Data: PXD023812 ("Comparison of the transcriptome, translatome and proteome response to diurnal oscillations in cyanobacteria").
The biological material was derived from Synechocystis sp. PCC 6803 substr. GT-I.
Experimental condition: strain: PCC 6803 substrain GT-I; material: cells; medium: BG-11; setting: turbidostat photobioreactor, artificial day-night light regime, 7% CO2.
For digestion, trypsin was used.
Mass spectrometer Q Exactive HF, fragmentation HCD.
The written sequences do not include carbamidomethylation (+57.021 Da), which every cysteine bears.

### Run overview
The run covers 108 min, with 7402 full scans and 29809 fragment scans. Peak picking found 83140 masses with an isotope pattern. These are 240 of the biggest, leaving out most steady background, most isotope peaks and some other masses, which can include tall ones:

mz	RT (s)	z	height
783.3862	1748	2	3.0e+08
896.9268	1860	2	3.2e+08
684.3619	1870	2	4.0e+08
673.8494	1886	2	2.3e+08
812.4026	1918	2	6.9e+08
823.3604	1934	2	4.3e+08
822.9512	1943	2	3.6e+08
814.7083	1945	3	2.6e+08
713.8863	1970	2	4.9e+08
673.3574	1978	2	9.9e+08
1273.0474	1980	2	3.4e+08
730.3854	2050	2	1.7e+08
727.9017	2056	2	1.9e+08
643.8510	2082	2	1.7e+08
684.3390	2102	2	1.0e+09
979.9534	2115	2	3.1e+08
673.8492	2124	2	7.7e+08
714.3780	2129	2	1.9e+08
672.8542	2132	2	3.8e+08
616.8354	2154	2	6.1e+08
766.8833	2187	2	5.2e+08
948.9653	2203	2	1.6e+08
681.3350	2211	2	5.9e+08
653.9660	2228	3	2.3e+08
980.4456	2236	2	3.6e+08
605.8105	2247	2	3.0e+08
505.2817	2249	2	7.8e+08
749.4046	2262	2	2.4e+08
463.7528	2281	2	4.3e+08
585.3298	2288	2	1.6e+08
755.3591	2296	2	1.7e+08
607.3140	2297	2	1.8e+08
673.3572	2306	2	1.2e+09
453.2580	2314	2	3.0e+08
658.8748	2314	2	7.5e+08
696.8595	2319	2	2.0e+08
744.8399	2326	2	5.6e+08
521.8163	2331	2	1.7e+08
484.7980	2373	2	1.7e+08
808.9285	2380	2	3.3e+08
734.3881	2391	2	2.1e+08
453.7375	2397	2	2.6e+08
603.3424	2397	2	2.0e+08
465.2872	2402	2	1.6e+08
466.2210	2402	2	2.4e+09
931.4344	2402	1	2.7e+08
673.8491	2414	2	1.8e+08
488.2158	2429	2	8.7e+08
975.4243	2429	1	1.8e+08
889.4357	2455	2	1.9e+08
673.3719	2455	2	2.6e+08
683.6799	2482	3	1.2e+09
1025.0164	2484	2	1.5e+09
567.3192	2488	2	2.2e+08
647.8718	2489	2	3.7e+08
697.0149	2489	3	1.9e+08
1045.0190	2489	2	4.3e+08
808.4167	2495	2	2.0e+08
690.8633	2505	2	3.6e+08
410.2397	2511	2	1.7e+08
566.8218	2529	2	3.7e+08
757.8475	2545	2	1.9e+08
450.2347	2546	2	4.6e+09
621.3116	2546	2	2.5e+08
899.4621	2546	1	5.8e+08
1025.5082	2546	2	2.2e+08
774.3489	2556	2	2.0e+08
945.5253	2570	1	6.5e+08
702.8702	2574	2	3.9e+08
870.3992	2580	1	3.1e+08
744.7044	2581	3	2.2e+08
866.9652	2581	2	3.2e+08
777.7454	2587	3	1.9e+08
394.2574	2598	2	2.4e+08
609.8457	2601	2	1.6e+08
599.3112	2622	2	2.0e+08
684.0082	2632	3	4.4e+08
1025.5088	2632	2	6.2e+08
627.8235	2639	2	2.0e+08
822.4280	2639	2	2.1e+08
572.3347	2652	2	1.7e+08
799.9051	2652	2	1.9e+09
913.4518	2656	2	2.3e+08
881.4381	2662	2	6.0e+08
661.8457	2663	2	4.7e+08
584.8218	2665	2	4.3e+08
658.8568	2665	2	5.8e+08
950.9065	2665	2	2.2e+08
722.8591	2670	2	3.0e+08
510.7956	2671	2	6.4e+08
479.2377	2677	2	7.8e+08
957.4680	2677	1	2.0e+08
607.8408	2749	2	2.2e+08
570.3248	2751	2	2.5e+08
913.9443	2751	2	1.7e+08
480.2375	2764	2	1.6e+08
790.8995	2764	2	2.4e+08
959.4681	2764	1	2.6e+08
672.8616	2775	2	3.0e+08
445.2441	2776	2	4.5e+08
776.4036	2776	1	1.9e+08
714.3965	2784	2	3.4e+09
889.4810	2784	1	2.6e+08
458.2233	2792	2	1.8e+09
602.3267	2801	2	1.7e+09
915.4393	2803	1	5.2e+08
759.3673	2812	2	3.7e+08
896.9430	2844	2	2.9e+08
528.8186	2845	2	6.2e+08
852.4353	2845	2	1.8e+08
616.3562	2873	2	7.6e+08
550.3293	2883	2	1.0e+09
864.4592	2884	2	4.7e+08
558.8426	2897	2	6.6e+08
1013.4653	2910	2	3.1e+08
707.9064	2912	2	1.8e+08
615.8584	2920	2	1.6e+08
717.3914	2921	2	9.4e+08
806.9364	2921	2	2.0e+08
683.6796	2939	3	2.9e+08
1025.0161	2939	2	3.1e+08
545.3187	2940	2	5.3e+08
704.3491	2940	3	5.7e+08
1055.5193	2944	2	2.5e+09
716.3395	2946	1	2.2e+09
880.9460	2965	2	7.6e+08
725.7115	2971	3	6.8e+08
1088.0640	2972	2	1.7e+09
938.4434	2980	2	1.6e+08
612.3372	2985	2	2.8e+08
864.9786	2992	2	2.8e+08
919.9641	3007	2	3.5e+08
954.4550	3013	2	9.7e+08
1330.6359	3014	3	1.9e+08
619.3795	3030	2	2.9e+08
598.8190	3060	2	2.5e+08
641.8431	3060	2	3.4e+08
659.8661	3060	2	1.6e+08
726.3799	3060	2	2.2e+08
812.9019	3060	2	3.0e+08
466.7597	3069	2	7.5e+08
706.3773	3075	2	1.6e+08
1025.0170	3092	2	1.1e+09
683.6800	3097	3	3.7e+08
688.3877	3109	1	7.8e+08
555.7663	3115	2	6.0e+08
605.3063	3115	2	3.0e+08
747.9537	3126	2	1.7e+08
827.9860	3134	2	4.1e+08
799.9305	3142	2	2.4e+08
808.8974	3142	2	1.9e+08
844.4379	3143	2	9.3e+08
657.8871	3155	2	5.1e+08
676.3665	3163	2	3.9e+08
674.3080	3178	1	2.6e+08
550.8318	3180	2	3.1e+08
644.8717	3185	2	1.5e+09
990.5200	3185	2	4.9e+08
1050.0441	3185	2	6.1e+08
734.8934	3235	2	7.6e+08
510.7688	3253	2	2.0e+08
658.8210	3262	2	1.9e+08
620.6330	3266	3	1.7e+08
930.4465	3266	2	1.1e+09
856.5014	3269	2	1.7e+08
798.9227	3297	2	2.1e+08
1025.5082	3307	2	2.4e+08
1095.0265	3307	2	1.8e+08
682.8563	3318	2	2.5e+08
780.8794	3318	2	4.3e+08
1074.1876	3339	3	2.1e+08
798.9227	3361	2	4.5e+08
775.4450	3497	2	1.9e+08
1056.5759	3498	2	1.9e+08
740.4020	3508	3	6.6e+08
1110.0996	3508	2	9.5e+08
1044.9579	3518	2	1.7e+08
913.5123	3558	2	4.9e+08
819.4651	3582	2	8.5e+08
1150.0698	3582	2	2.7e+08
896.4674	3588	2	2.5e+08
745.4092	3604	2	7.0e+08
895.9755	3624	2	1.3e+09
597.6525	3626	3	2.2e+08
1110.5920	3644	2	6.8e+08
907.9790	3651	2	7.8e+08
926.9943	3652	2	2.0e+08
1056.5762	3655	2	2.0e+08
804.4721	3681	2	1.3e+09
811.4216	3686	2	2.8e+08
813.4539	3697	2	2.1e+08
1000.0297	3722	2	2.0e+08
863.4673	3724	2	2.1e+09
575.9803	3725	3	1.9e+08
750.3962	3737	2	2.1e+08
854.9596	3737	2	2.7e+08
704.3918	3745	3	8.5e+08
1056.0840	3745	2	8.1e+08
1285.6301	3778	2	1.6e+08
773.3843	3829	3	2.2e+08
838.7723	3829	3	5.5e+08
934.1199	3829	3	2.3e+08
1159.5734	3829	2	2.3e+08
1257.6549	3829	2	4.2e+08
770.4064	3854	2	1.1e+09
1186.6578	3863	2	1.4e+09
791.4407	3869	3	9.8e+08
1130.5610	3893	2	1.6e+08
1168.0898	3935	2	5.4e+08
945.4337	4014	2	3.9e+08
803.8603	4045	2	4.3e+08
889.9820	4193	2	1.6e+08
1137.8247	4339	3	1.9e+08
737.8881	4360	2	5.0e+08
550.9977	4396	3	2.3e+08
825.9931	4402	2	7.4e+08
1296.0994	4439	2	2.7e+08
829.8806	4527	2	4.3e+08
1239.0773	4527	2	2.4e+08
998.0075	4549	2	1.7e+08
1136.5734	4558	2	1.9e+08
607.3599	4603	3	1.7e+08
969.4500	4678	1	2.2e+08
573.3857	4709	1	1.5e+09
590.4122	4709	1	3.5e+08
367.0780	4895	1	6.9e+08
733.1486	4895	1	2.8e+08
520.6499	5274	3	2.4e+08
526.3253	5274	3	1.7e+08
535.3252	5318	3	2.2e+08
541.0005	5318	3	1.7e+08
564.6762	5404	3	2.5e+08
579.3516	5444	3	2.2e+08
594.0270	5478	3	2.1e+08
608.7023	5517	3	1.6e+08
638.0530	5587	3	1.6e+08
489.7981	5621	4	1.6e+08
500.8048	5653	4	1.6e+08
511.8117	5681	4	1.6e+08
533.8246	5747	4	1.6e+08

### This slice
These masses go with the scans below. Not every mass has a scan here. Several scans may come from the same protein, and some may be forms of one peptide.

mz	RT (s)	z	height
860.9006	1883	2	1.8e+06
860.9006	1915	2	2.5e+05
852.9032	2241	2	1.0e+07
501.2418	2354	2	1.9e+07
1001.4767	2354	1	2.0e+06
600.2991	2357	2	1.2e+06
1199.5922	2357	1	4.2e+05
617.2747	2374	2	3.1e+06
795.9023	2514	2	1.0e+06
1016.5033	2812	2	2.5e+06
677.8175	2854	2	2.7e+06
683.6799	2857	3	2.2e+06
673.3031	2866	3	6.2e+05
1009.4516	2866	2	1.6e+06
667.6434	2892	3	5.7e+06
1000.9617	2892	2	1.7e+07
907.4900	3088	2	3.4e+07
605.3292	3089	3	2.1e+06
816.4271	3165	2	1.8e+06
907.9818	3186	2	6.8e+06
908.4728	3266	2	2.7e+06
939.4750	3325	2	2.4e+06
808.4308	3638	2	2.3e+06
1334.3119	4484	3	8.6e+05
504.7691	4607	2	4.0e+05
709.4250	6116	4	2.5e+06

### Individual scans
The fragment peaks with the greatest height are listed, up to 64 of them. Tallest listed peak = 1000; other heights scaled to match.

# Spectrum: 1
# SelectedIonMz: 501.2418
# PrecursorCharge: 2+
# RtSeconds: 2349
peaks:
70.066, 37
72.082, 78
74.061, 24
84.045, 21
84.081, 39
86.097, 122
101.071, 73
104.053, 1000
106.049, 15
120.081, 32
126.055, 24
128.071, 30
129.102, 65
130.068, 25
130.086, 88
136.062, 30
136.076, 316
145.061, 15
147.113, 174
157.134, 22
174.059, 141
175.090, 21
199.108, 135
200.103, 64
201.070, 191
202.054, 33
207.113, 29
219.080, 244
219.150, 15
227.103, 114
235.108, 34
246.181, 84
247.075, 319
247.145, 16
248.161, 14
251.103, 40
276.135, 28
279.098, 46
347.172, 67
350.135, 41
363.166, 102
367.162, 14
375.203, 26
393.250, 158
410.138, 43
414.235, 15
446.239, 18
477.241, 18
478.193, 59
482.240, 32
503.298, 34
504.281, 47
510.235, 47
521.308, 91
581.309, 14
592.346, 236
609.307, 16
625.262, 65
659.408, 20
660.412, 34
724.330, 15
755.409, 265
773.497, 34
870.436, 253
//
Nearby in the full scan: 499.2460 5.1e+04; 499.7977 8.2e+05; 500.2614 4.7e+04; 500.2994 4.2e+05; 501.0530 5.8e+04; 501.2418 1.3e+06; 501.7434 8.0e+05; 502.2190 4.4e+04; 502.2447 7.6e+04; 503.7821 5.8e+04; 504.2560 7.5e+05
Potential peptides:
  MDYAQFVK (0.99)
From: Glucose-1-phosphate adenylyltransferase (glgC, P52415)
Peaks accounted for:
* 104.053 = immonium M
* 247.075 = b2
* 136.076 = immonium Y
* 755.409 = y6
* 870.436 = y7
* 219.080 = a2
* 592.346 = y5
* 147.113 = y1
* 393.250 = y3
* 363.166 = int YAQ
* 521.308 = y4
* 130.086 = y1-NH3
* 246.181 = y2
* 72.082 = immonium V
* 101.071 = immonium Q
* 347.172 = int AQF
* 129.102 = y1-H2O
* 200.103 = int AQ
* 478.193 = int DYAQ
* 510.235 = int YAQF
* 504.281 = y4-NH3
* 279.098 = int DY
* 410.138 = b3
* 350.135 = int DYA
* 251.103 = int DY-CO
* 84.081 = immonium K-NH3
* 235.108 = int YA
* 503.298 = y4-H2O
* 120.081 = immonium F
* 207.113 = int YA-CO
* 276.135 = int QF
* 375.203 = int QFV
* 84.045 = immonium Q-NH3
* 446.239 = int AQFV
* 247.145 = int FV
* 219.150 = int FV-CO

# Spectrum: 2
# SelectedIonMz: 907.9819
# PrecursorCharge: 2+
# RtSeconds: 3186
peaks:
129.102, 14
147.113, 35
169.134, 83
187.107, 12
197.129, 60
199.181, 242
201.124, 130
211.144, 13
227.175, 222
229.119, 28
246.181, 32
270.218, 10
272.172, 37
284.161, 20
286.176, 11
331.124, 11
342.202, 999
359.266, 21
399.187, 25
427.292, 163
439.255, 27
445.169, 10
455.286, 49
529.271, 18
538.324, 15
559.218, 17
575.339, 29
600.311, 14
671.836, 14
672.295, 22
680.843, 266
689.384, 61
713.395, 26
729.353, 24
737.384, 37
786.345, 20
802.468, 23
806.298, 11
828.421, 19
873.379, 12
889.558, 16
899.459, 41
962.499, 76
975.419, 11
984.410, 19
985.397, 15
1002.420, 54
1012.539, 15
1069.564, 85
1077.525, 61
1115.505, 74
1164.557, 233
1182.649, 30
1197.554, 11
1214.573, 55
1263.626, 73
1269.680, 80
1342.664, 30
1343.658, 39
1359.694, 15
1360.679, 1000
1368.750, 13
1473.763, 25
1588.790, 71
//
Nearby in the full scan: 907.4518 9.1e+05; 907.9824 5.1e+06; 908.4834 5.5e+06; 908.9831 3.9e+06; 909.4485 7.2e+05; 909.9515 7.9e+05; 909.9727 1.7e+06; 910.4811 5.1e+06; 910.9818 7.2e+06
Potential peptides:
  LIDIPVSN(deam)CINSEIVK (0.99)
From: Glucose-1-phosphate adenylyltransferase (glgC, P52415)
Peaks accounted for:
* 1360.679 = y12
* 342.202 = b3
* 680.843 = y12(2+)
* 199.181 = a2
* 1164.557 = y10
* 227.175 = b2
* 427.292 = a4
* 201.124 = int ID-CO
* 169.134 = int PV-CO
* 962.499 = y8
* 1263.626 = y11
* 1588.790 = y14
* 1077.525 = y9
* 689.384 = y6
* 197.129 = int PV
* 455.286 = b4
* 1343.658 = y12-NH3
* 737.384 = y13(2+)
* 147.113 = y1
* 246.181 = y2
* 1342.664 = y12-H2O
* 575.339 = y5
* 229.119 = int ID
* 439.255 = int IDIP
* 399.187 = int PVSN(deam)
* 1473.763 = y13
* 802.468 = y7
* 359.266 = y3
* 284.161 = int PVS
* 559.218 = int PVSN(deam)C
* 129.102 = y1-H2O
* 671.836 = y12-H2O(2+)
* 211.144 = int IP
* 187.107 = int VS
* 331.124 = int NSE

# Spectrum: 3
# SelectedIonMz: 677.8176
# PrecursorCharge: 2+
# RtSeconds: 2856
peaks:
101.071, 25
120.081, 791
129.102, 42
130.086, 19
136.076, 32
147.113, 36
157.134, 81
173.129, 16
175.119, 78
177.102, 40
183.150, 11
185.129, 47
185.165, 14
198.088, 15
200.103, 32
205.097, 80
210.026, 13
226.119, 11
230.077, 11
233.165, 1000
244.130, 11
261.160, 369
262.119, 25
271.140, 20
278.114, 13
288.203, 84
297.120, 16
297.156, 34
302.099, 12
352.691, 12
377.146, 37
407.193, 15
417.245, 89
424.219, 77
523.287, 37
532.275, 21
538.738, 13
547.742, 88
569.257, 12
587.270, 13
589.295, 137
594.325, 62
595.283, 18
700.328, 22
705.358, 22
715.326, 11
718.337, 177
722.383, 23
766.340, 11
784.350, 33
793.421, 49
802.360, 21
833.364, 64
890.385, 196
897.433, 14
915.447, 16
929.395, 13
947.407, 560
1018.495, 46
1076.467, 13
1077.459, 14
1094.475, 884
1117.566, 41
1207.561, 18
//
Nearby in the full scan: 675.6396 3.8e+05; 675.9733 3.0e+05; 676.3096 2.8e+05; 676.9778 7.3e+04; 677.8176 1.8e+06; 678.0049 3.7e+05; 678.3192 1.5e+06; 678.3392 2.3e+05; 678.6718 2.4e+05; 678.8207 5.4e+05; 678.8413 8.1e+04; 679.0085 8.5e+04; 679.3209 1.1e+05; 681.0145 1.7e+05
Potential peptides:
  FIFGGDEGDELR (0.99)
From: Photosystem II reaction center Psb28 protein (slr1739, P73731)
Peaks accounted for:
* 233.165 = a2
* 1094.475 = y10
* 120.081 = immonium F
* 947.407 = y9
* 261.160 = b2
* 890.385 = y8
* 718.337 = y6
* 589.295 = y5
* 417.245 = y3
* 547.742 = y10(2+)
* 288.203 = y2
* 205.097 = int FG
* 175.119 = y1
* 833.364 = y7
* 177.102 = int FG-CO
* 377.146 = int FGGD
* 262.119 = int FGG
* 700.328 = y6-H2O
* 532.275 = y4
* 1207.561 = y11
* 595.283 = y11-H2O(2+)
* 1077.459 = y10-NH3
* 538.738 = y10-H2O(2+)
* 929.395 = y9-H2O
* 1076.467 = y10-H2O
* 302.099 = int GDE
* 230.077 = int GGD
* 766.340 = b7

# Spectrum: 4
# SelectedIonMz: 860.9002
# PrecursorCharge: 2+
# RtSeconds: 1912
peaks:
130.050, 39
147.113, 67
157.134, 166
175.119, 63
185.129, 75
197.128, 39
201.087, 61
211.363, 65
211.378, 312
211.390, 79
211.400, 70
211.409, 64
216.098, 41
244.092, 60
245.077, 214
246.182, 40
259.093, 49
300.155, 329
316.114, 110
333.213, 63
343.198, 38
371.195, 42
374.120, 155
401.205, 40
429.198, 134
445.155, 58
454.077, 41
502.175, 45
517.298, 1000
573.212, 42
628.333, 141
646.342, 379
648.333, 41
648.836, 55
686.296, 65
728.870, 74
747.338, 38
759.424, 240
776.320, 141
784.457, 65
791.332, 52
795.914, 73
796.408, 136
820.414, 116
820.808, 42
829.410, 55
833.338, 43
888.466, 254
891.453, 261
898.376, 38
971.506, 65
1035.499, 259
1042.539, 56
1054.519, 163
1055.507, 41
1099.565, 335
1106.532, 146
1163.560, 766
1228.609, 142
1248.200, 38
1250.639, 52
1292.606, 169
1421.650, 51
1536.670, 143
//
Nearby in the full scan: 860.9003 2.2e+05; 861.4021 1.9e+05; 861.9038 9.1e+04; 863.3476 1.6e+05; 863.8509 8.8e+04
Potential peptides:
  LADEEGAM(ox)EIEPSSVK (0.99)
From: Photosystem II reaction center Psb28 protein (slr1739, P73731)
Peaks accounted for:
* 517.298 = y5
* 1163.560 = y11
* 646.342 = y6
* 1099.565 = y11-CH4SO
* 300.155 = b3
* 1035.499 = y9
* 888.466 = y8
* 759.424 = y7
* 245.077 = int DE
* 1292.606 = y12
* 157.134 = a2
* 374.120 = int DEE
* 1106.532 = y10
* 1536.670 = y14
* 1228.609 = y12-CH4SO
* 628.333 = y6-H2O
* 429.198 = b4
* 316.114 = int ADE
* 185.129 = b2
* 147.113 = y1
* 971.506 = y9-CH4SO
* 686.296 = b7
* 333.213 = y3
* 445.155 = int ADEE
* 1042.539 = y10-CH4SO
* 1421.650 = y13
* 259.093 = int EE
* 833.338 = b8
* 371.195 = int PSSV
* 246.182 = y2
* 401.205 = a4
* 898.376 = b9-CH4SO

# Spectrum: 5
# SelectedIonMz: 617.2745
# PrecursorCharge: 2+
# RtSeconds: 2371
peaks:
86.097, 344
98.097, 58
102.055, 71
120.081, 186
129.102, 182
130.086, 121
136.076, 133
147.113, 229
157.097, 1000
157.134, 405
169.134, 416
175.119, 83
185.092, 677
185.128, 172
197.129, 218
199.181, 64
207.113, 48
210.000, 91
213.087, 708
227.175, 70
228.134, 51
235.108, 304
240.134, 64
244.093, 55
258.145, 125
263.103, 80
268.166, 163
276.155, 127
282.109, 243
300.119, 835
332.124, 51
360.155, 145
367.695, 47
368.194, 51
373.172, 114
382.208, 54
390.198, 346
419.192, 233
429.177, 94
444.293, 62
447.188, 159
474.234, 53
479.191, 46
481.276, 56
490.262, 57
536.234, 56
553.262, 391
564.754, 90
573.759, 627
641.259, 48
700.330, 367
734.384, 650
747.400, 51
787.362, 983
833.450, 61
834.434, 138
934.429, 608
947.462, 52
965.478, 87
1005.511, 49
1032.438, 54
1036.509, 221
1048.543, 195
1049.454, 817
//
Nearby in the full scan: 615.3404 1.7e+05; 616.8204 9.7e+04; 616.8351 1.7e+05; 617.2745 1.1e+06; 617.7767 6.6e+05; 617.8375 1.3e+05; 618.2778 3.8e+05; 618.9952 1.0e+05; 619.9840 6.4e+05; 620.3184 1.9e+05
Potential peptides:
  SPDFSFYNEK (0.99)
From: Glucose-1-phosphate adenylyltransferase (glgC, P52415)
Peaks accounted for:
* 157.097 = a2
* 787.362 = y6
* 300.119 = b3
* 1049.454 = y8
* 213.087 = int PD
* 185.092 = b2
* 573.759 = y9(2+)
* 934.429 = y7
* 553.262 = y4
* 700.330 = y5
* 390.198 = y3
* 235.108 = int FS
* 282.109 = b3-H2O
* 419.192 = a4
* 147.113 = y1
* 120.081 = immonium F
* 129.102 = y1-H2O
* 447.188 = b4
* 360.155 = int PDF
* 136.076 = immonium Y
* 276.155 = y2
* 258.145 = y2-H2O
* 130.086 = y1-NH3
* 373.172 = y3-NH3
* 429.177 = b4-H2O
* 564.754 = y9-H2O(2+)
* 263.103 = int DF
* 102.055 = immonium E
* 536.234 = y4-NH3
* 244.093 = int NE
* 1032.438 = y8-NH3
* 207.113 = int FS-CO

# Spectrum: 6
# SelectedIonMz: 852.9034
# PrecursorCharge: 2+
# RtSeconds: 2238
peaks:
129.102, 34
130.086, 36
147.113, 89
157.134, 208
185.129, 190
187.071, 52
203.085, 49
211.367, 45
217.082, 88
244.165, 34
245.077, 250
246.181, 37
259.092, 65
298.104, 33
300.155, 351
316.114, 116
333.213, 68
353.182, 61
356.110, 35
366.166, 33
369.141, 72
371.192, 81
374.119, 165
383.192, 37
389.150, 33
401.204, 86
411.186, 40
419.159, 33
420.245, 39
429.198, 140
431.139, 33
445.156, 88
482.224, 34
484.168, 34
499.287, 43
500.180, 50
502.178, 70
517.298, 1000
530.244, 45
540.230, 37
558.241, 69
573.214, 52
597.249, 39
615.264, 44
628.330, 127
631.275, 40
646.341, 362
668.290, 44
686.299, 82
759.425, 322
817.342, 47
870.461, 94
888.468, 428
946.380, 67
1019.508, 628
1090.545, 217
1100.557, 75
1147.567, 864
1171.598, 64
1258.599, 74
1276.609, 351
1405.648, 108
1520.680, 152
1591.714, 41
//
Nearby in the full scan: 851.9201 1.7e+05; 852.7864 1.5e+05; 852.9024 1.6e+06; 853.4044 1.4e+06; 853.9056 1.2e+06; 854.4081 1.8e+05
Against scan 4, this peptide measures about 15.99 Da lighter. Shared peaks include scan 4's b7, y1, y2, y3, y5, y6, y7 and y8. Moved by the same mass: that scan's b8 to 817.342, y9 to 1019.508, y10 to 1090.545, y11 to 1147.567, y12 to 1276.609.
Potential peptides:
  LADEEGAMEIEPSSVK (0.99)
From: Photosystem II reaction center Psb28 protein (slr1739, P73731)
Peaks accounted for:
* 517.298 = y5
* 1147.567 = y11
* 1019.508 = y9
* 888.468 = y8
* 646.341 = y6
* 300.155 = b3
* 1276.609 = y12
* 759.425 = y7
* 245.077 = int DE
* 1090.545 = y10
* 157.134 = a2
* 185.129 = b2
* 374.119 = int DEE
* 1520.680 = y14
* 429.198 = b4
* 628.330 = y6-H2O
* 316.114 = int ADE
* 1405.648 = y13
* 870.461 = y8-H2O
* 147.113 = y1
* 217.082 = int DE-CO
* 445.156 = int ADEE
* 401.204 = a4
* 686.299 = b7
* 371.192 = int PSSV
* 1258.599 = y12-H2O
* 558.241 = b5
* 333.213 = y3
* 946.380 = b9
* 259.092 = int EE
* 187.071 = int AD
* 203.085 = int AM
* 817.342 = b8
* 530.244 = a5
* 668.290 = b7-H2O
* 615.264 = b6
* 499.287 = y5-H2O
* 1591.714 = y15
* 411.186 = b4-H2O
* 420.245 = y4
* 597.249 = b6-H2O
* 540.230 = b5-H2O
* 246.181 = y2
* 130.086 = y1-NH3
* 356.110 = int DEE-H2O
* 129.102 = y1-H2O
* 298.104 = int ADE-H2O
* 431.139 = int DEEG
* 389.150 = int EGAM

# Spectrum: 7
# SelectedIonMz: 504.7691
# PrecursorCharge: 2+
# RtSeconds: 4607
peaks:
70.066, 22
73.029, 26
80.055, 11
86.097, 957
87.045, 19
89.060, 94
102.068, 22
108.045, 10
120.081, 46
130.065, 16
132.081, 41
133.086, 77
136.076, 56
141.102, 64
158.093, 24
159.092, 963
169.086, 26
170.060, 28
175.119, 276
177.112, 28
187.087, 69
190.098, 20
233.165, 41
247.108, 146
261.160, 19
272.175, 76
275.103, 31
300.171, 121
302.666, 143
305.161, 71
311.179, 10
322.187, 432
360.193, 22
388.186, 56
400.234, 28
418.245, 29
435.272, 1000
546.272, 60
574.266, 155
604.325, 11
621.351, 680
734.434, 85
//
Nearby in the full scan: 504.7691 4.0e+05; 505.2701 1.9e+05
Potential peptides:
  (pyro)-QYLWLFR (0.99)
From: Glucose-1-phosphate adenylyltransferase (glgC, P52415)
Peaks accounted for:
* 435.272 = y3
* 159.092 = immonium W
* 86.097 = immonium L/I
* 621.351 = y4
* 322.187 = y2
* 175.119 = y1
* 574.266 = b4
* 247.108 = a2
* 302.666 = y4-NH3(2+)
* 300.171 = int LW
* 734.434 = y5
* 272.175 = int LW-CO
* 305.161 = y2-NH3
* 546.272 = a4
* 136.076 = immonium Y
* 388.186 = b3
* 120.081 = immonium F
* 233.165 = int LF-CO
* 275.103 = b2
* 418.245 = y3-NH3
* 158.093 = y1-NH3
* 360.193 = a3
* 261.160 = int LF
* 604.325 = y4-NH3
* 311.179 = y4(2+)

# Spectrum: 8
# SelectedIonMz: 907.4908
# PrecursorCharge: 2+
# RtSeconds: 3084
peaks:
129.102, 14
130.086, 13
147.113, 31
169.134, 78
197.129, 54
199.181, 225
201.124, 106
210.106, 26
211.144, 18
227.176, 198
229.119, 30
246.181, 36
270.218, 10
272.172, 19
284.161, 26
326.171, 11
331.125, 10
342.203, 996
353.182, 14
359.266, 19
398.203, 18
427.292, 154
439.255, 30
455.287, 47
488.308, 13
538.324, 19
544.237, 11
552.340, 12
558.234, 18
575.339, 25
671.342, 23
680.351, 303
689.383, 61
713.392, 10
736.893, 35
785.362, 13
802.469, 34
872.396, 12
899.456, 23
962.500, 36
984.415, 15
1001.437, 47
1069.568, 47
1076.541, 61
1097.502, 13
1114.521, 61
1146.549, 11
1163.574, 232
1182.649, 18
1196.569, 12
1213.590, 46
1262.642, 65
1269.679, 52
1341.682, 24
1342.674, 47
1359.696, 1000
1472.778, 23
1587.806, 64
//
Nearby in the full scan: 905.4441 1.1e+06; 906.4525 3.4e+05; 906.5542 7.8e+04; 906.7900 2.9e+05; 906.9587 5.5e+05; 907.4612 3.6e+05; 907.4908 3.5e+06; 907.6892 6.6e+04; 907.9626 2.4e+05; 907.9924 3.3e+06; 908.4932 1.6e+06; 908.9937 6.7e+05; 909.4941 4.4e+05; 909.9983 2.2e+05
Compared with scan 2, the neutral mass is about 0.98 Da lighter. The peaks in common include that scan's b4, y1, y2, y3, y5, y6, y7 and y8. Moved by the same mass, divided by the ion's charge: scan 2's y9 to 1076.541, y10 to 1163.574, y11 to 1262.642, y12 to 1359.696, y12(2+) to 680.351.
Potential peptides:
  LIDIPVSNCINSEIVK (0.99)
From: Glucose-1-phosphate adenylyltransferase (glgC, P52415)
Peaks accounted for:
* 1359.696 = y12
* 342.203 = b3
* 680.351 = y12(2+)
* 1163.574 = y10
* 199.181 = a2
* 227.176 = b2
* 427.292 = a4
* 201.124 = int ID-CO
* 169.134 = int PV-CO
* 1262.642 = y11
* 1587.806 = y14
* 1076.541 = y9
* 689.383 = y6
* 197.129 = int PV
* 1342.674 = y12-NH3
* 455.287 = b4
* 246.181 = y2
* 962.500 = y8
* 736.893 = y13(2+)
* 802.469 = y7
* 147.113 = y1
* 439.255 = int IDIP
* 229.119 = int ID
* 284.161 = int PVS
* 575.339 = y5
* 1341.682 = y12-H2O
* 671.342 = y12-H2O(2+)
* 1472.778 = y13
* 359.266 = y3
* 558.234 = int PVSNC
* 398.203 = int PVSN
* 211.144 = int IP
* 129.102 = y1-H2O
* 130.086 = y1-NH3
* 488.308 = y4
* 552.340 = b5
* 1146.549 = y10-NH3
* 326.171 = int DIP
* 331.125 = int NSE

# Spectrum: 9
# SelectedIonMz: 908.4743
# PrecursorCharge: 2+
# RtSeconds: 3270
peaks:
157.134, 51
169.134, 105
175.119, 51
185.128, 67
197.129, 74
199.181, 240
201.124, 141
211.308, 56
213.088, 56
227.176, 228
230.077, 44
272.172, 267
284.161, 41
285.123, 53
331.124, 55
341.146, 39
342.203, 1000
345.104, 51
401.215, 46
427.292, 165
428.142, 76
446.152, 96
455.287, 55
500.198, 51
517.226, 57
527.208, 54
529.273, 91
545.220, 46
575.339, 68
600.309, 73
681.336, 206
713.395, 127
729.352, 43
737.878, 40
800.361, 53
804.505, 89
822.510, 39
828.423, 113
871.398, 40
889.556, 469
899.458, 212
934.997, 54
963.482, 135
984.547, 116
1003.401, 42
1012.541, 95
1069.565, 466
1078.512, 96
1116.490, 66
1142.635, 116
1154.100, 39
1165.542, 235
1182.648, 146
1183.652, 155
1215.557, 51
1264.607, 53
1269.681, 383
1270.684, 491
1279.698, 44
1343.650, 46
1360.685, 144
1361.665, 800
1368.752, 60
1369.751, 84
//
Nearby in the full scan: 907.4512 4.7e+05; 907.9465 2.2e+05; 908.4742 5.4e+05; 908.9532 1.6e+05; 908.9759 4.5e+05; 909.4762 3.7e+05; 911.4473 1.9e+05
Compared with scan 2, the neutral mass is about 0.98 Da heavier. Recurring here: scan 2's b2, b3, b4 and y5. Shifted by that mass: scan 2's y8 to 963.482, y9 to 1078.512, y10 to 1165.542, y11 to 1264.607, y12 to 1361.665.
Potential peptides:
  LIDIPVSN(deam)CIN(deam)SEIVK (0.99)
From: Glucose-1-phosphate adenylyltransferase (glgC, P52415)
Peaks accounted for:
* 342.203 = b3
* 1361.665 = y12
* 199.181 = a2
* 1165.542 = y10
* 227.176 = b2
* 681.336 = y12(2+)
* 427.292 = a4
* 963.482 = y8
* 1078.512 = y9
* 575.339 = y5
* 455.287 = b4
* 1264.607 = y11
* 1343.650 = y12-H2O
* 284.161 = int PVS
* 737.878 = y13(2+)

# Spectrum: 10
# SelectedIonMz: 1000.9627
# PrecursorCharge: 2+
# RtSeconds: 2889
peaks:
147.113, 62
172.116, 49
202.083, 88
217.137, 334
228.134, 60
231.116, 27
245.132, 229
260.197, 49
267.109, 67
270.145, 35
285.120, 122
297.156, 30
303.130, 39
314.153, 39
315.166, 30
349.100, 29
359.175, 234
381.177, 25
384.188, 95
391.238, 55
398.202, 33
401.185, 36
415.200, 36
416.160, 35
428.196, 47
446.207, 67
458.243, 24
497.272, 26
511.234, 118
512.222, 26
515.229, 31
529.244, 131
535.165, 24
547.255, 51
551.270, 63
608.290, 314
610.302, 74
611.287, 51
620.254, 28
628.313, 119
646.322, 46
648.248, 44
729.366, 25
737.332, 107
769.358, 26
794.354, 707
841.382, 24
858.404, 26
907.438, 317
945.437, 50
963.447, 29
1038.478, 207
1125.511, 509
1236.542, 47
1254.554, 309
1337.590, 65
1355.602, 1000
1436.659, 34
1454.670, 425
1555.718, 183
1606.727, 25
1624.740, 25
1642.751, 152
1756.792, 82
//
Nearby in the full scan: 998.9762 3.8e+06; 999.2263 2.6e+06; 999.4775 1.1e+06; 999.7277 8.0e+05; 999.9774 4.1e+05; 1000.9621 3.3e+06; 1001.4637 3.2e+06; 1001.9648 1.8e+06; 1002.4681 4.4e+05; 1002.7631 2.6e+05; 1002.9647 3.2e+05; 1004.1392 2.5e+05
Potential peptides:
  MLNSTVTESMIGEGCMIK (0.99)
From: Glucose-1-phosphate adenylyltransferase (glgC, P52415)
Peaks accounted for:
* 1355.602 = y12
* 794.354 = y7
* 1125.511 = y10
* 1454.670 = y13
* 217.137 = a2
* 907.438 = y8
* 608.290 = y5
* 1254.554 = y11
* 359.175 = b3
* 245.132 = b2
* 1038.478 = y9
* 1555.718 = y14
* 1642.751 = y15
* 529.244 = b5-H2O
* 285.120 = int NST-H2O
* 628.313 = b6-H2O
* 511.234 = y9-NH3(2+)
* 737.332 = y6
* 202.083 = int NS
* 1756.792 = y16
* 446.207 = b4
* 1337.590 = y12-H2O
* 551.270 = y4
* 147.113 = y1
* 228.134 = int LN
* 391.238 = y3
* 547.255 = b5
* 945.437 = b9-H2O
* 260.197 = y2
* 428.196 = b4-H2O
* 1236.542 = y11-H2O
* 646.322 = b6
* 303.130 = int NST
* 1436.659 = y13-H2O
* 297.156 = int LNS-H2O
* 315.166 = int LNS
* 349.100 = int GCM
* 963.447 = b9
* 858.404 = b8-H2O
* 769.358 = y14-H2O(2+)
* 1624.740 = y15-H2O
* 729.366 = b7-H2O

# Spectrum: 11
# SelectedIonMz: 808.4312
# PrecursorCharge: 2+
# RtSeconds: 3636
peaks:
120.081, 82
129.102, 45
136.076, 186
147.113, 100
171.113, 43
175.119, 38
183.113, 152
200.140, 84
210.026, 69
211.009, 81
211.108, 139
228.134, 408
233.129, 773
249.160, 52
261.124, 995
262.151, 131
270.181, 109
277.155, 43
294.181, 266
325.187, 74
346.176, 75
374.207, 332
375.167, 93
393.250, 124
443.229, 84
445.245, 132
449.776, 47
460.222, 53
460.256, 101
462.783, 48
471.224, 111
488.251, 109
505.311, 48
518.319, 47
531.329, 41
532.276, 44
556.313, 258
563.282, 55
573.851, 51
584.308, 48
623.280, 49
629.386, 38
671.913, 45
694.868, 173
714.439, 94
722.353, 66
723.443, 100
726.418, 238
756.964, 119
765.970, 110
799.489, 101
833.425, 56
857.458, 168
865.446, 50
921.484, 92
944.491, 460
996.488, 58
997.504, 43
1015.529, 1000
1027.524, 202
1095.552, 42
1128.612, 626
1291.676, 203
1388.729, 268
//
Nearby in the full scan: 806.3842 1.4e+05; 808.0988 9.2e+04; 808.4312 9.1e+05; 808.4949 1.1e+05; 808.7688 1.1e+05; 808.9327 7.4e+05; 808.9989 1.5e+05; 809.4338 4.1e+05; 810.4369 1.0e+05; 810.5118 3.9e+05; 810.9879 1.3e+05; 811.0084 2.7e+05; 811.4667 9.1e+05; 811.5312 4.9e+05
Potential peptides:
  LNPYIASMGIYVFK (0.99)
From: Glucose-1-phosphate adenylyltransferase (glgC, P52415)
Peaks accounted for:
* 1015.529 = y9
* 261.124 = int PY
* 233.129 = int PY-CO
* 1128.612 = y10
* 944.491 = y8
* 228.134 = b2
* 374.207 = int PYI
* 1388.729 = y12
* 294.181 = y2
* 556.313 = y4
* 726.418 = y6
* 1291.676 = y11
* 136.076 = immonium Y
* 694.868 = y12(2+)
* 857.458 = y7
* 211.108 = b2-NH3
* 445.245 = int PYIA
* 393.250 = y3
* 471.224 = b4-NH3
* 488.251 = b4
* 460.256 = a4
* 147.113 = y1
* 375.167 = int NPY
* 200.140 = a2
* 120.081 = immonium F
* 325.187 = b3
* 584.308 = b5-NH3
* 129.102 = y1-H2O
* 532.276 = int PYIAS
* 171.113 = int GI
* 277.155 = y2-NH3

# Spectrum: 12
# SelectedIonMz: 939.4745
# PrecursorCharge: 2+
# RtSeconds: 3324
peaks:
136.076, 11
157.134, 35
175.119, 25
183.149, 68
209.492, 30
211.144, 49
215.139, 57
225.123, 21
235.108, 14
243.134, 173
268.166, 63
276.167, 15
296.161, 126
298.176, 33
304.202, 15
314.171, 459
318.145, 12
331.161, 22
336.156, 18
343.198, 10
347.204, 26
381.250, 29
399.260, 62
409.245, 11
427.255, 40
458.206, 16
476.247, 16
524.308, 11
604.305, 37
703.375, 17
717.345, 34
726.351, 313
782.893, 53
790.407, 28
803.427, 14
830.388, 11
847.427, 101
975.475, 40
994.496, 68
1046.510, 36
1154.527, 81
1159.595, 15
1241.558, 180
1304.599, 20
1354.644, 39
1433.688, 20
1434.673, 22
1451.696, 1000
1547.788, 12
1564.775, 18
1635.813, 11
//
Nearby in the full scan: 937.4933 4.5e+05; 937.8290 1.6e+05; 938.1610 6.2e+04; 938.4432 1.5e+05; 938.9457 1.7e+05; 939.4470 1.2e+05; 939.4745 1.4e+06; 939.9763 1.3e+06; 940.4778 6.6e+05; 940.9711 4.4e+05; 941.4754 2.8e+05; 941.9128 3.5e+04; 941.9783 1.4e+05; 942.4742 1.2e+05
Potential peptides:
  ELAIPLSCFGSVQEATR (0.99)
From: dTDP-4-dehydrorhamnose reductase (rfbD, P72621)
Peaks accounted for:
* 1451.696 = y13
* 314.171 = b3
* 726.351 = y13(2+)
* 1241.558 = y11
* 243.134 = b2
* 296.161 = b3-H2O
* 847.427 = y8
* 1154.527 = y10
* 183.149 = int IP-CO
* 994.496 = y9
* 399.260 = a4
* 215.139 = a2
* 782.893 = y14(2+)
* 211.144 = int IP
* 427.255 = b4
* 1354.644 = y12
* 604.305 = y5
* 717.345 = y13-H2O(2+)
* 298.176 = int PLS
* 790.407 = y7
* 347.204 = y3
* 175.119 = y1
* 1434.673 = y13-NH3
* 225.123 = b2-H2O
* 1433.688 = y13-H2O
* 1564.775 = y14
* 703.375 = y6
* 458.206 = int PLSC
* 476.247 = y4
* 276.167 = y2
* 409.245 = b4-H2O
* 524.308 = b5
* 1635.813 = y15

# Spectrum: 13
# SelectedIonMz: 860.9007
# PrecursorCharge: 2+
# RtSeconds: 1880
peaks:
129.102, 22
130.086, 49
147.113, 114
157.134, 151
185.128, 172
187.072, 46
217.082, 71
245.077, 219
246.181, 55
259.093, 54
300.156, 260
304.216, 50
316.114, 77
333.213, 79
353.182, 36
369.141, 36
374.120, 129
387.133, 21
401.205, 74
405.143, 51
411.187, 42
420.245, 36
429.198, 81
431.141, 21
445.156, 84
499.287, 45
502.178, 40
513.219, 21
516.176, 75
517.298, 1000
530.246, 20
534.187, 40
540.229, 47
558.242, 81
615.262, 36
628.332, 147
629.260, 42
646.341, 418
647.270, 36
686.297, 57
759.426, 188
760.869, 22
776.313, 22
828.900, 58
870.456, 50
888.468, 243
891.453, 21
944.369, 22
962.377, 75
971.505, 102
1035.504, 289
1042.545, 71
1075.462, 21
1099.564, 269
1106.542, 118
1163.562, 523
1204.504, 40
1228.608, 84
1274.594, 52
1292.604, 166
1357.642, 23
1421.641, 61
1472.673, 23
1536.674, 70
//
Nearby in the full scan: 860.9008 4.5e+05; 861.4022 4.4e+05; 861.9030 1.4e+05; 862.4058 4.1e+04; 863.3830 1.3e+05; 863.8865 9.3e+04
Same precursor as scan 4. Shared peaks include that scan's y7, y8, y9, y10, y11, y12, y13 and y14.
Potential peptides:
  LADEEGAM(ox)EIEPSSVK (0.99)
From: Photosystem II reaction center Psb28 protein (slr1739, P73731)
Peaks accounted for:
* 517.298 = y5
* 1163.562 = y11
* 646.341 = y6
* 1035.504 = y9
* 1099.564 = y11-CH4SO
* 300.156 = b3
* 888.468 = y8
* 245.077 = int DE
* 759.426 = y7
* 185.128 = b2
* 1292.604 = y12
* 157.134 = a2
* 628.332 = y6-H2O
* 374.120 = int DEE
* 1106.542 = y10
* 147.113 = y1
* 971.505 = y9-CH4SO
* 445.156 = int ADEE
* 1228.608 = y12-CH4SO
* 558.242 = b5
* 429.198 = b4
* 333.213 = y3
* 316.114 = int ADE
* 962.377 = b9
* 401.205 = a4
* 217.082 = int DE-CO
* 1042.545 = y10-CH4SO
* 1536.674 = y14
* 1421.641 = y13
* 828.900 = precursor-CH4SO(2+)
* 686.297 = b7
* 246.181 = y2
* 259.093 = int EE
* 1274.594 = y12-H2O
* 405.143 = int EGAM(ox)
* 870.456 = y8-H2O
* 130.086 = y1-NH3
* 540.229 = b5-H2O
* 187.072 = int AD
* 499.287 = y5-H2O
* 411.187 = b4-H2O
* 1204.504 = b11
* 420.245 = y4
* 615.262 = b6
* 1472.673 = y14-CH4SO
* 1357.642 = y13-CH4SO
* 129.102 = y1-H2O
* 944.369 = b9-H2O
* 431.141 = int DEEG
* 1075.462 = b10
* 530.246 = a5

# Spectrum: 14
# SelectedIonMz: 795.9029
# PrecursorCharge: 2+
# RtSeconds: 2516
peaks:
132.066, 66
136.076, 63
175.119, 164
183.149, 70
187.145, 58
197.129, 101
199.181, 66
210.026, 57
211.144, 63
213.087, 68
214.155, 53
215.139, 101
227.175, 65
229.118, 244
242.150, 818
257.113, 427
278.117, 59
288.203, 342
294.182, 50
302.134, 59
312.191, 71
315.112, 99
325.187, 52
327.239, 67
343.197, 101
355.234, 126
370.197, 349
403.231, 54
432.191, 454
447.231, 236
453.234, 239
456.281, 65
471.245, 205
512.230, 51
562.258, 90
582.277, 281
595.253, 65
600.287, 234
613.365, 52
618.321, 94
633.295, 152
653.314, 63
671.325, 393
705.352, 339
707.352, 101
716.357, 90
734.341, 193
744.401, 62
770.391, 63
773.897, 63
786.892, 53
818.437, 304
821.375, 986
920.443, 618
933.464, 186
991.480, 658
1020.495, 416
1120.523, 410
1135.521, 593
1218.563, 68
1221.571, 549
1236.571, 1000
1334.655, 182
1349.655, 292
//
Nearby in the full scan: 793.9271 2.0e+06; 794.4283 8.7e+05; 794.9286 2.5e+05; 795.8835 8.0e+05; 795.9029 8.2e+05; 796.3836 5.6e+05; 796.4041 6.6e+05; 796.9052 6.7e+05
Potential peptides:
  GAILTDSDLSNTDLR (0.99)
From: Slr0719 protein (slr0719, Q55201)
Peaks accounted for:
* 1236.571 = y11
* 242.150 = b3
* 1135.521 = y10
* 1020.495 = y9
* 288.203 = y2
* 705.352 = y6
* 818.437 = y7
* 1349.655 = y12
* 933.464 = y8
* 175.119 = y1
* 355.234 = b4
* 618.321 = y5
* 1218.563 = y11-H2O
* 327.239 = a4
* 456.281 = b5
* 403.231 = y3
* 786.892 = precursor-H2O(2+)
* 214.155 = a3

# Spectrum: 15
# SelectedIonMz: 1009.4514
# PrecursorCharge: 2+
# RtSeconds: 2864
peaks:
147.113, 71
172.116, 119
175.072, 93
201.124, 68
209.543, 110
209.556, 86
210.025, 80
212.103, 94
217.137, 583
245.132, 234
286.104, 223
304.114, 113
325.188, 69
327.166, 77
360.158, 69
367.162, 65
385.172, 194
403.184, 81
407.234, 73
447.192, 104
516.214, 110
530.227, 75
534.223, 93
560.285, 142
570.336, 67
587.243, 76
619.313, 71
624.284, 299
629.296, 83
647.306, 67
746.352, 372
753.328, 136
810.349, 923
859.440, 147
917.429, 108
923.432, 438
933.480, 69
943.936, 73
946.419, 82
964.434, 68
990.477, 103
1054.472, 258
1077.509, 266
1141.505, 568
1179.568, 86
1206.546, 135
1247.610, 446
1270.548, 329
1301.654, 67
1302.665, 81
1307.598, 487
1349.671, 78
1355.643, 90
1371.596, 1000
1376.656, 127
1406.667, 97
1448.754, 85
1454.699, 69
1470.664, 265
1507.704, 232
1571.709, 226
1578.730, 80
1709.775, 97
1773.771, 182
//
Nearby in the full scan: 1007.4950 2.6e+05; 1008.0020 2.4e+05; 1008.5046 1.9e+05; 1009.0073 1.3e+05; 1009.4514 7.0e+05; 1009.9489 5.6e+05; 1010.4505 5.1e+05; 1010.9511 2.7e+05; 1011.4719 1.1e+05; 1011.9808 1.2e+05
Relative to scan 10, this peptide measures about 16.98 Da heavier. The peaks in common include scan 10's b2 and y1. Shifted by that mass: scan 10's y16 to 1773.771.
Potential peptides:
  MLN(deam)STVTESMIGEGCM(ox)IK (0.99)
From: Glucose-1-phosphate adenylyltransferase (glgC, P52415)
Peaks accounted for:
* 1371.596 = y12
* 810.349 = y7
* 217.137 = a2
* 1141.505 = y10
* 1307.598 = y12-CH4SO
* 923.432 = y8
* 746.352 = y7-CH4SO
* 1270.548 = y11
* 624.284 = y5
* 1077.509 = y10-CH4SO
* 1470.664 = y13
* 1054.472 = y9
* 245.132 = b2
* 1507.704 = y14-CH4SO
* 1571.709 = y14
* 286.104 = int N(deam)ST-H2O
* 1773.771 = y16
* 859.440 = y8-CH4SO
* 560.285 = y5-CH4SO
* 753.328 = y6
* 1206.546 = y11-CH4SO
* 304.114 = int N(deam)ST
* 447.192 = b4
* 990.477 = y9-CH4SO
* 1406.667 = y13-CH4SO
* 1709.775 = y16-CH4SO
* 629.296 = b6-H2O
* 946.419 = b9-H2O
* 403.184 = int N(deam)STV
* 530.227 = b5-H2O
* 407.234 = y3
* 943.936 = y17(2+)
* 619.313 = a6
* 147.113 = y1
* 360.158 = b3
* 964.434 = b9
* 201.124 = int TV
* 647.306 = b6

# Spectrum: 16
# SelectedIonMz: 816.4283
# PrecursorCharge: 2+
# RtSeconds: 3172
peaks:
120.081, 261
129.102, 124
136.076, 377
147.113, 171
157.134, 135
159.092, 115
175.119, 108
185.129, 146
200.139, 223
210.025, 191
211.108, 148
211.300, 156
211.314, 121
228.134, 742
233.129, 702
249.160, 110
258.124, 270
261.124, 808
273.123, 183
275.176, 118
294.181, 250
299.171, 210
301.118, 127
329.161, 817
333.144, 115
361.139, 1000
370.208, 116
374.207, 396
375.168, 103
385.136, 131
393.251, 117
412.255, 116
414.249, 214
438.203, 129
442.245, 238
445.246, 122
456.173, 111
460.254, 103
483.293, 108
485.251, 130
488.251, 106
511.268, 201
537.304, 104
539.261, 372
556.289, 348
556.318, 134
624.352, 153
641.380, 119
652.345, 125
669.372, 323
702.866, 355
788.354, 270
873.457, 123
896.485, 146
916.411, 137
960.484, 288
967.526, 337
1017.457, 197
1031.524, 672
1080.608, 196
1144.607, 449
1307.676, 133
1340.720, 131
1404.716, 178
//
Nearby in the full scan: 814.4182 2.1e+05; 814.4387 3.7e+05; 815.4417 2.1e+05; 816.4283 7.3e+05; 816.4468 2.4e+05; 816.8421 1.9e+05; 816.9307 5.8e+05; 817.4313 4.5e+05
Against scan 11, the neutral mass is about 15.99 Da heavier. Shared peaks include scan 11's b2, b4, y1, y2, y3 and y4. Moved by the same mass: scan 11's y7 to 873.457, y8 to 960.484, y9 to 1031.524, y10 to 1144.607, y11 to 1307.676.
Potential peptides:
  LNPYIASM(ox)GIYVFK (0.99)
From: Glucose-1-phosphate adenylyltransferase (glgC, P52415)
Peaks accounted for:
* 228.134 = b2
* 1031.524 = y9
* 1144.607 = y10
* 374.207 = int PYI
* 136.076 = immonium Y
* 702.866 = y12(2+)
* 967.526 = y9-CH4SO
* 960.484 = y8
* 120.081 = immonium F
* 294.181 = y2
* 200.139 = a2
* 1080.608 = y10-CH4SO
* 1404.716 = y12
* 147.113 = y1
* 211.108 = b2-NH3
* 896.485 = y8-CH4SO
* 556.318 = y4
* 1307.676 = y11
* 1340.720 = y12-CH4SO
* 129.102 = y1-H2O
* 873.457 = y7
* 445.246 = int PYIA
* 393.251 = y3
* 488.251 = b4
* 375.168 = int NPY
* 460.254 = a4

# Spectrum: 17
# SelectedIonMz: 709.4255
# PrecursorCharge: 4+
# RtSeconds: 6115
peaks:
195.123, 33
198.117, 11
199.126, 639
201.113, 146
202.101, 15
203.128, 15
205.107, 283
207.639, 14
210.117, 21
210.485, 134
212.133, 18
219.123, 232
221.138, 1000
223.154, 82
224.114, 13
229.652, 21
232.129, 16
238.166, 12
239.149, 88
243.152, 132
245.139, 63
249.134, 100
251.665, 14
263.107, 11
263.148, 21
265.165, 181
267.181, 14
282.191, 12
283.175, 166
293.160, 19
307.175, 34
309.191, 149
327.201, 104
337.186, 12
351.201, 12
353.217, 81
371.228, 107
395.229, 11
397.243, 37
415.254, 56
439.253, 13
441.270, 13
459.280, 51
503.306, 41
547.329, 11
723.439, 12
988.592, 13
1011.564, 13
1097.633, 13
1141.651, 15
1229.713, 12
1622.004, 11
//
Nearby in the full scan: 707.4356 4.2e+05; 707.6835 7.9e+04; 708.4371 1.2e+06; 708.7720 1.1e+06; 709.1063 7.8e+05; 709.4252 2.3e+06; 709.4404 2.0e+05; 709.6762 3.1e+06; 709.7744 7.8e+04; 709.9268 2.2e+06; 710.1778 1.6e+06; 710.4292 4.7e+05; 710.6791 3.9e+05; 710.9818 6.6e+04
Potential peptides: unidentified

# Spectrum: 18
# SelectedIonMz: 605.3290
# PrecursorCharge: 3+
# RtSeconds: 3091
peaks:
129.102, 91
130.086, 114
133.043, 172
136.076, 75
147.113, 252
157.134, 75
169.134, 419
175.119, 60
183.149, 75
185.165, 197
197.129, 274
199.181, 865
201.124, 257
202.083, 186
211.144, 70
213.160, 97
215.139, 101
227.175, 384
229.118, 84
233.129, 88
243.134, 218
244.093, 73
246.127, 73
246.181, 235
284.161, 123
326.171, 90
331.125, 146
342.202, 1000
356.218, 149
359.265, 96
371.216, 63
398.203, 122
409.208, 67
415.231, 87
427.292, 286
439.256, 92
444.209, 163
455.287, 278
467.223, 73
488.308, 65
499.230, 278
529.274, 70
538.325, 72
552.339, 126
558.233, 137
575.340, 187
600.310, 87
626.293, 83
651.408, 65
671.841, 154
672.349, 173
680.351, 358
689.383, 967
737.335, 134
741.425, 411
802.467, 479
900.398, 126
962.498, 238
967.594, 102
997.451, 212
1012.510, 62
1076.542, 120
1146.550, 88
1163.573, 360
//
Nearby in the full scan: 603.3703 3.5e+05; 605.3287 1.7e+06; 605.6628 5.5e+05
The same neutral mass as scan 8, at another charge and at about the same time. The peaks in common include scan 8's y4, y5, y6, y7, y8, y9, y10 and y12(2+).
Potential peptides:
  LIDIPVSNCINSEIVK (0.99)
From: Glucose-1-phosphate adenylyltransferase (glgC, P52415)
Peaks accounted for:
* 342.202 = b3
* 689.383 = y6
* 199.181 = a2
* 802.467 = y7
* 169.134 = int PV-CO
* 227.175 = b2
* 1163.573 = y10
* 680.351 = y12(2+)
* 427.292 = a4
* 455.287 = b4
* 197.129 = int PV
* 201.124 = int ID-CO
* 147.113 = y1
* 962.498 = y8
* 246.181 = y2
* 243.134 = int EI
* 185.165 = int IV-CO
* 575.340 = y5
* 202.083 = int SN
* 133.043 = immonium C(cam)
* 444.209 = int INSE
* 671.841 = y12-NH3(2+)
* 331.125 = int NSE
* 558.233 = int PVSNC
* 552.339 = b5
* 284.161 = int PVS
* 398.203 = int PVSN
* 1076.542 = y9
* 130.086 = y1-NH3
* 215.139 = int EI-CO
* 213.160 = int IV
* 359.265 = y3
* 439.256 = int IDIP
* 129.102 = y1-H2O
* 326.171 = int DIP
* 1146.550 = y10-NH3
* 229.118 = int ID
* 183.149 = int IP-CO
* 211.144 = int IP
* 651.408 = b6
* 488.308 = y4
* 1012.510 = b9

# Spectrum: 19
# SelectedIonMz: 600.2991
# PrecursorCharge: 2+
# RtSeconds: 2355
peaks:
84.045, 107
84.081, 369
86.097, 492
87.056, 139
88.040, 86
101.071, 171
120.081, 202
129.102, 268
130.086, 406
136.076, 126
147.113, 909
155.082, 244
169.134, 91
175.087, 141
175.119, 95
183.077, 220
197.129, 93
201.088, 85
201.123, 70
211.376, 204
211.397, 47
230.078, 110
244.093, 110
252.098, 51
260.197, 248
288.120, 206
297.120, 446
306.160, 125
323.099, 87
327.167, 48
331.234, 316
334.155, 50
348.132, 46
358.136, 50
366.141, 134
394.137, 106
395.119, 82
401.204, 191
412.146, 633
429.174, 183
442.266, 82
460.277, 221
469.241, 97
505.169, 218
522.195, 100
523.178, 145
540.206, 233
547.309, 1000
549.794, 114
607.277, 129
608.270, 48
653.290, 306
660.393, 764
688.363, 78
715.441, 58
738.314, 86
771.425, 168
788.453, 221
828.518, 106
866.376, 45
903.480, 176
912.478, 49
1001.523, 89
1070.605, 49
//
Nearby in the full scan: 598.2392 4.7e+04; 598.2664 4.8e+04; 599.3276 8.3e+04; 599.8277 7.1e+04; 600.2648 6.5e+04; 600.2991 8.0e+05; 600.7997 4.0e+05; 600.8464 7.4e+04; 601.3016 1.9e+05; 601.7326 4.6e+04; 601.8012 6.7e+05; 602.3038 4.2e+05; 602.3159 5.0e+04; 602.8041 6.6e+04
Potential peptides:
  (pyro)-QANDQLSEAIK (0.99)
From: Slr0619 protein (slr0619, Q55861)
Peaks accounted for:
* 547.309 = y5
* 147.113 = y1
* 660.393 = y6
* 412.146 = b4
* 86.097 = immonium L/I
* 297.120 = b3
* 130.086 = y1-NH3
* 84.081 = immonium K-NH3
* 331.234 = y3
* 653.290 = b6
* 129.102 = y1-H2O
* 260.197 = y2
* 155.082 = a2
* 540.206 = b5
* 460.277 = y4
* 788.453 = y7
* 183.077 = b2
* 288.120 = int SEA
* 401.204 = int LSEA
* 429.174 = int ANDQ
* 903.480 = y8
* 101.071 = immonium Q
* 771.425 = y7-NH3
* 523.178 = b5-NH3
* 87.056 = immonium N
* 230.078 = int ND
* 244.093 = int DQ
* 84.045 = a1
* 394.137 = b4-H2O
* 522.195 = b5-H2O
* 88.040 = immonium D
* 201.088 = int EA
* 442.266 = y4-H2O
* 395.119 = b4-NH3
* 201.123 = int LS
* 358.136 = int NDQ

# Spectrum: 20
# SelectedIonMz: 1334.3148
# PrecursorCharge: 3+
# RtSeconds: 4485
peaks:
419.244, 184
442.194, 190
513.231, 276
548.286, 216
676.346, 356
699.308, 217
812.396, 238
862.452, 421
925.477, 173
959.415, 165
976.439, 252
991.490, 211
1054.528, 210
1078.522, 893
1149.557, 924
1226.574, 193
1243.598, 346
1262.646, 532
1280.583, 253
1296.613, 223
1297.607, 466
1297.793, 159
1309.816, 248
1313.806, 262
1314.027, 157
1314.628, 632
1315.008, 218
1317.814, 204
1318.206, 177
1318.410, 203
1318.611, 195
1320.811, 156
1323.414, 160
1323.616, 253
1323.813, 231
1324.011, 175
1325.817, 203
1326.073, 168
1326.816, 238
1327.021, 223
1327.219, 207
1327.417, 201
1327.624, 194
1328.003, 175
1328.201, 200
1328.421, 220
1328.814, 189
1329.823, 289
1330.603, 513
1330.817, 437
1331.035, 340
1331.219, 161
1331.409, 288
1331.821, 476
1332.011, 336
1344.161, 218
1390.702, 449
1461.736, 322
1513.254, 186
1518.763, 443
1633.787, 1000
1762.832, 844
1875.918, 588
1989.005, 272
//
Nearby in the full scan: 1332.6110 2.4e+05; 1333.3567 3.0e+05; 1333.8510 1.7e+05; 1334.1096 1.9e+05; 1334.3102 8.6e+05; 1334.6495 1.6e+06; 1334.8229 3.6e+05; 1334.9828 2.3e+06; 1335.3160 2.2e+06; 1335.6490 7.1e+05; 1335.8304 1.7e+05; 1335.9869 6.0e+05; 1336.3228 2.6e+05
Potential peptides:
  VENLSFGDNPGLAPSQEAWLLEN(deam)GAQLASESVQEMLR (0.99)
From: Slr0719 protein (slr0719, Q55201)
Peaks accounted for:
* 1633.787 = y15
* 1149.557 = y10
* 1078.522 = y9
* 1762.832 = y16
* 1314.628 = b13
* 1875.918 = y17
* 1262.646 = y11
* 1297.607 = b13-NH3
* 1390.702 = y12
* 1518.763 = y14
* 862.452 = y7
* 676.346 = y5
* 1243.598 = b12
* 1461.736 = y13
* 513.231 = int PSQEA
* 1989.005 = y18
* 976.439 = b9
* 1344.161 = y24(2+)
* 699.308 = int PSQEAW
* 548.286 = y4
* 991.490 = y8
* 1226.574 = b12-NH3
* 442.194 = int PSQE
* 1513.254 = y28(2+)
* 419.244 = y3
* 959.415 = b9-NH3

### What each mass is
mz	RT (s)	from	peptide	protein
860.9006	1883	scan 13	LADEEGAM(ox)EIEPSSVK	Photosystem II reaction center Psb28 protein (P73731)
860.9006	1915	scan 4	LADEEGAM(ox)EIEPSSVK	Photosystem II reaction center Psb28 protein (P73731)
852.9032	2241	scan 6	LADEEGAMEIEPSSVK	Photosystem II reaction center Psb28 protein (P73731)
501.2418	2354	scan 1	MDYAQFVK	glgC
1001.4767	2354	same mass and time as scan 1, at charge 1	MDYAQFVK	glgC
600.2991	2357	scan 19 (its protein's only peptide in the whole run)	(pyro)-QANDQLSEAIK	Slr0619 protein (Q55861) (rests on one peptide)
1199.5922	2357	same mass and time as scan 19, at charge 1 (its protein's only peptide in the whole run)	(pyro)-QANDQLSEAIK	Slr0619 protein (Q55861) (rests on one peptide)
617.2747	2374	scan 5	SPDFSFYNEK	glgC
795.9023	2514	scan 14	GAILTDSDLSNTDLR	Slr0719 protein (Q55201)
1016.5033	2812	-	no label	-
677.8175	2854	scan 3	FIFGGDEGDELR	Photosystem II reaction center Psb28 protein (P73731)
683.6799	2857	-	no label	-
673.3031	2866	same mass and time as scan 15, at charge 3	MLN(deam)STVTESMIGEGCM(ox)IK	glgC
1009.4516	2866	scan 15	MLN(deam)STVTESMIGEGCM(ox)IK	glgC
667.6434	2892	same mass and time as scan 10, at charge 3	MLNSTVTESMIGEGCMIK	glgC
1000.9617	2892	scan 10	MLNSTVTESMIGEGCMIK	glgC
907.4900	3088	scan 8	LIDIPVSNCINSEIVK	glgC
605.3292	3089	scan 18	LIDIPVSNCINSEIVK	glgC
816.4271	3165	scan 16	LNPYIASM(ox)GIYVFK	glgC
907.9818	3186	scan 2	LIDIPVSN(deam)CINSEIVK	glgC
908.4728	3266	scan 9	LIDIPVSN(deam)CIN(deam)SEIVK	glgC
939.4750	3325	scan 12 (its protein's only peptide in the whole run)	ELAIPLSCFGSVQEATR	rfbD (rests on one peptide)
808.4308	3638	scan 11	LNPYIASMGIYVFK	glgC
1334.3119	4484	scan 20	VENLSFGDNPGLAPSQEAWLLEN(deam)GAQLASESVQEMLR	Slr0719 protein (Q55201)
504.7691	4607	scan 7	(pyro)-QYLWLFR	glgC
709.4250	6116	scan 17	no label	-

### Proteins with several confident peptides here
- Scans 1, 2, 5, 7, 8, 9, 10, 11, 15, 16 and 18: 6 peptides of Glucose-1-phosphate adenylyltransferase (glgC, P52415). These scans cover residues 47-62, 116-122, 140-147, 213-226, 287-296 and 311-328 of its 439 residues.
- Scans 3, 4, 6 and 13: 2 peptides of Photosystem II reaction center Psb28 protein (slr1739, P73731). These scans cover residues 60-87 of its 122 residues.
- Scans 14 and 20: 2 peptides of Slr0719 protein (slr0719, Q55201). These scans cover residues 279-293 and 352-388 of its 388 residues.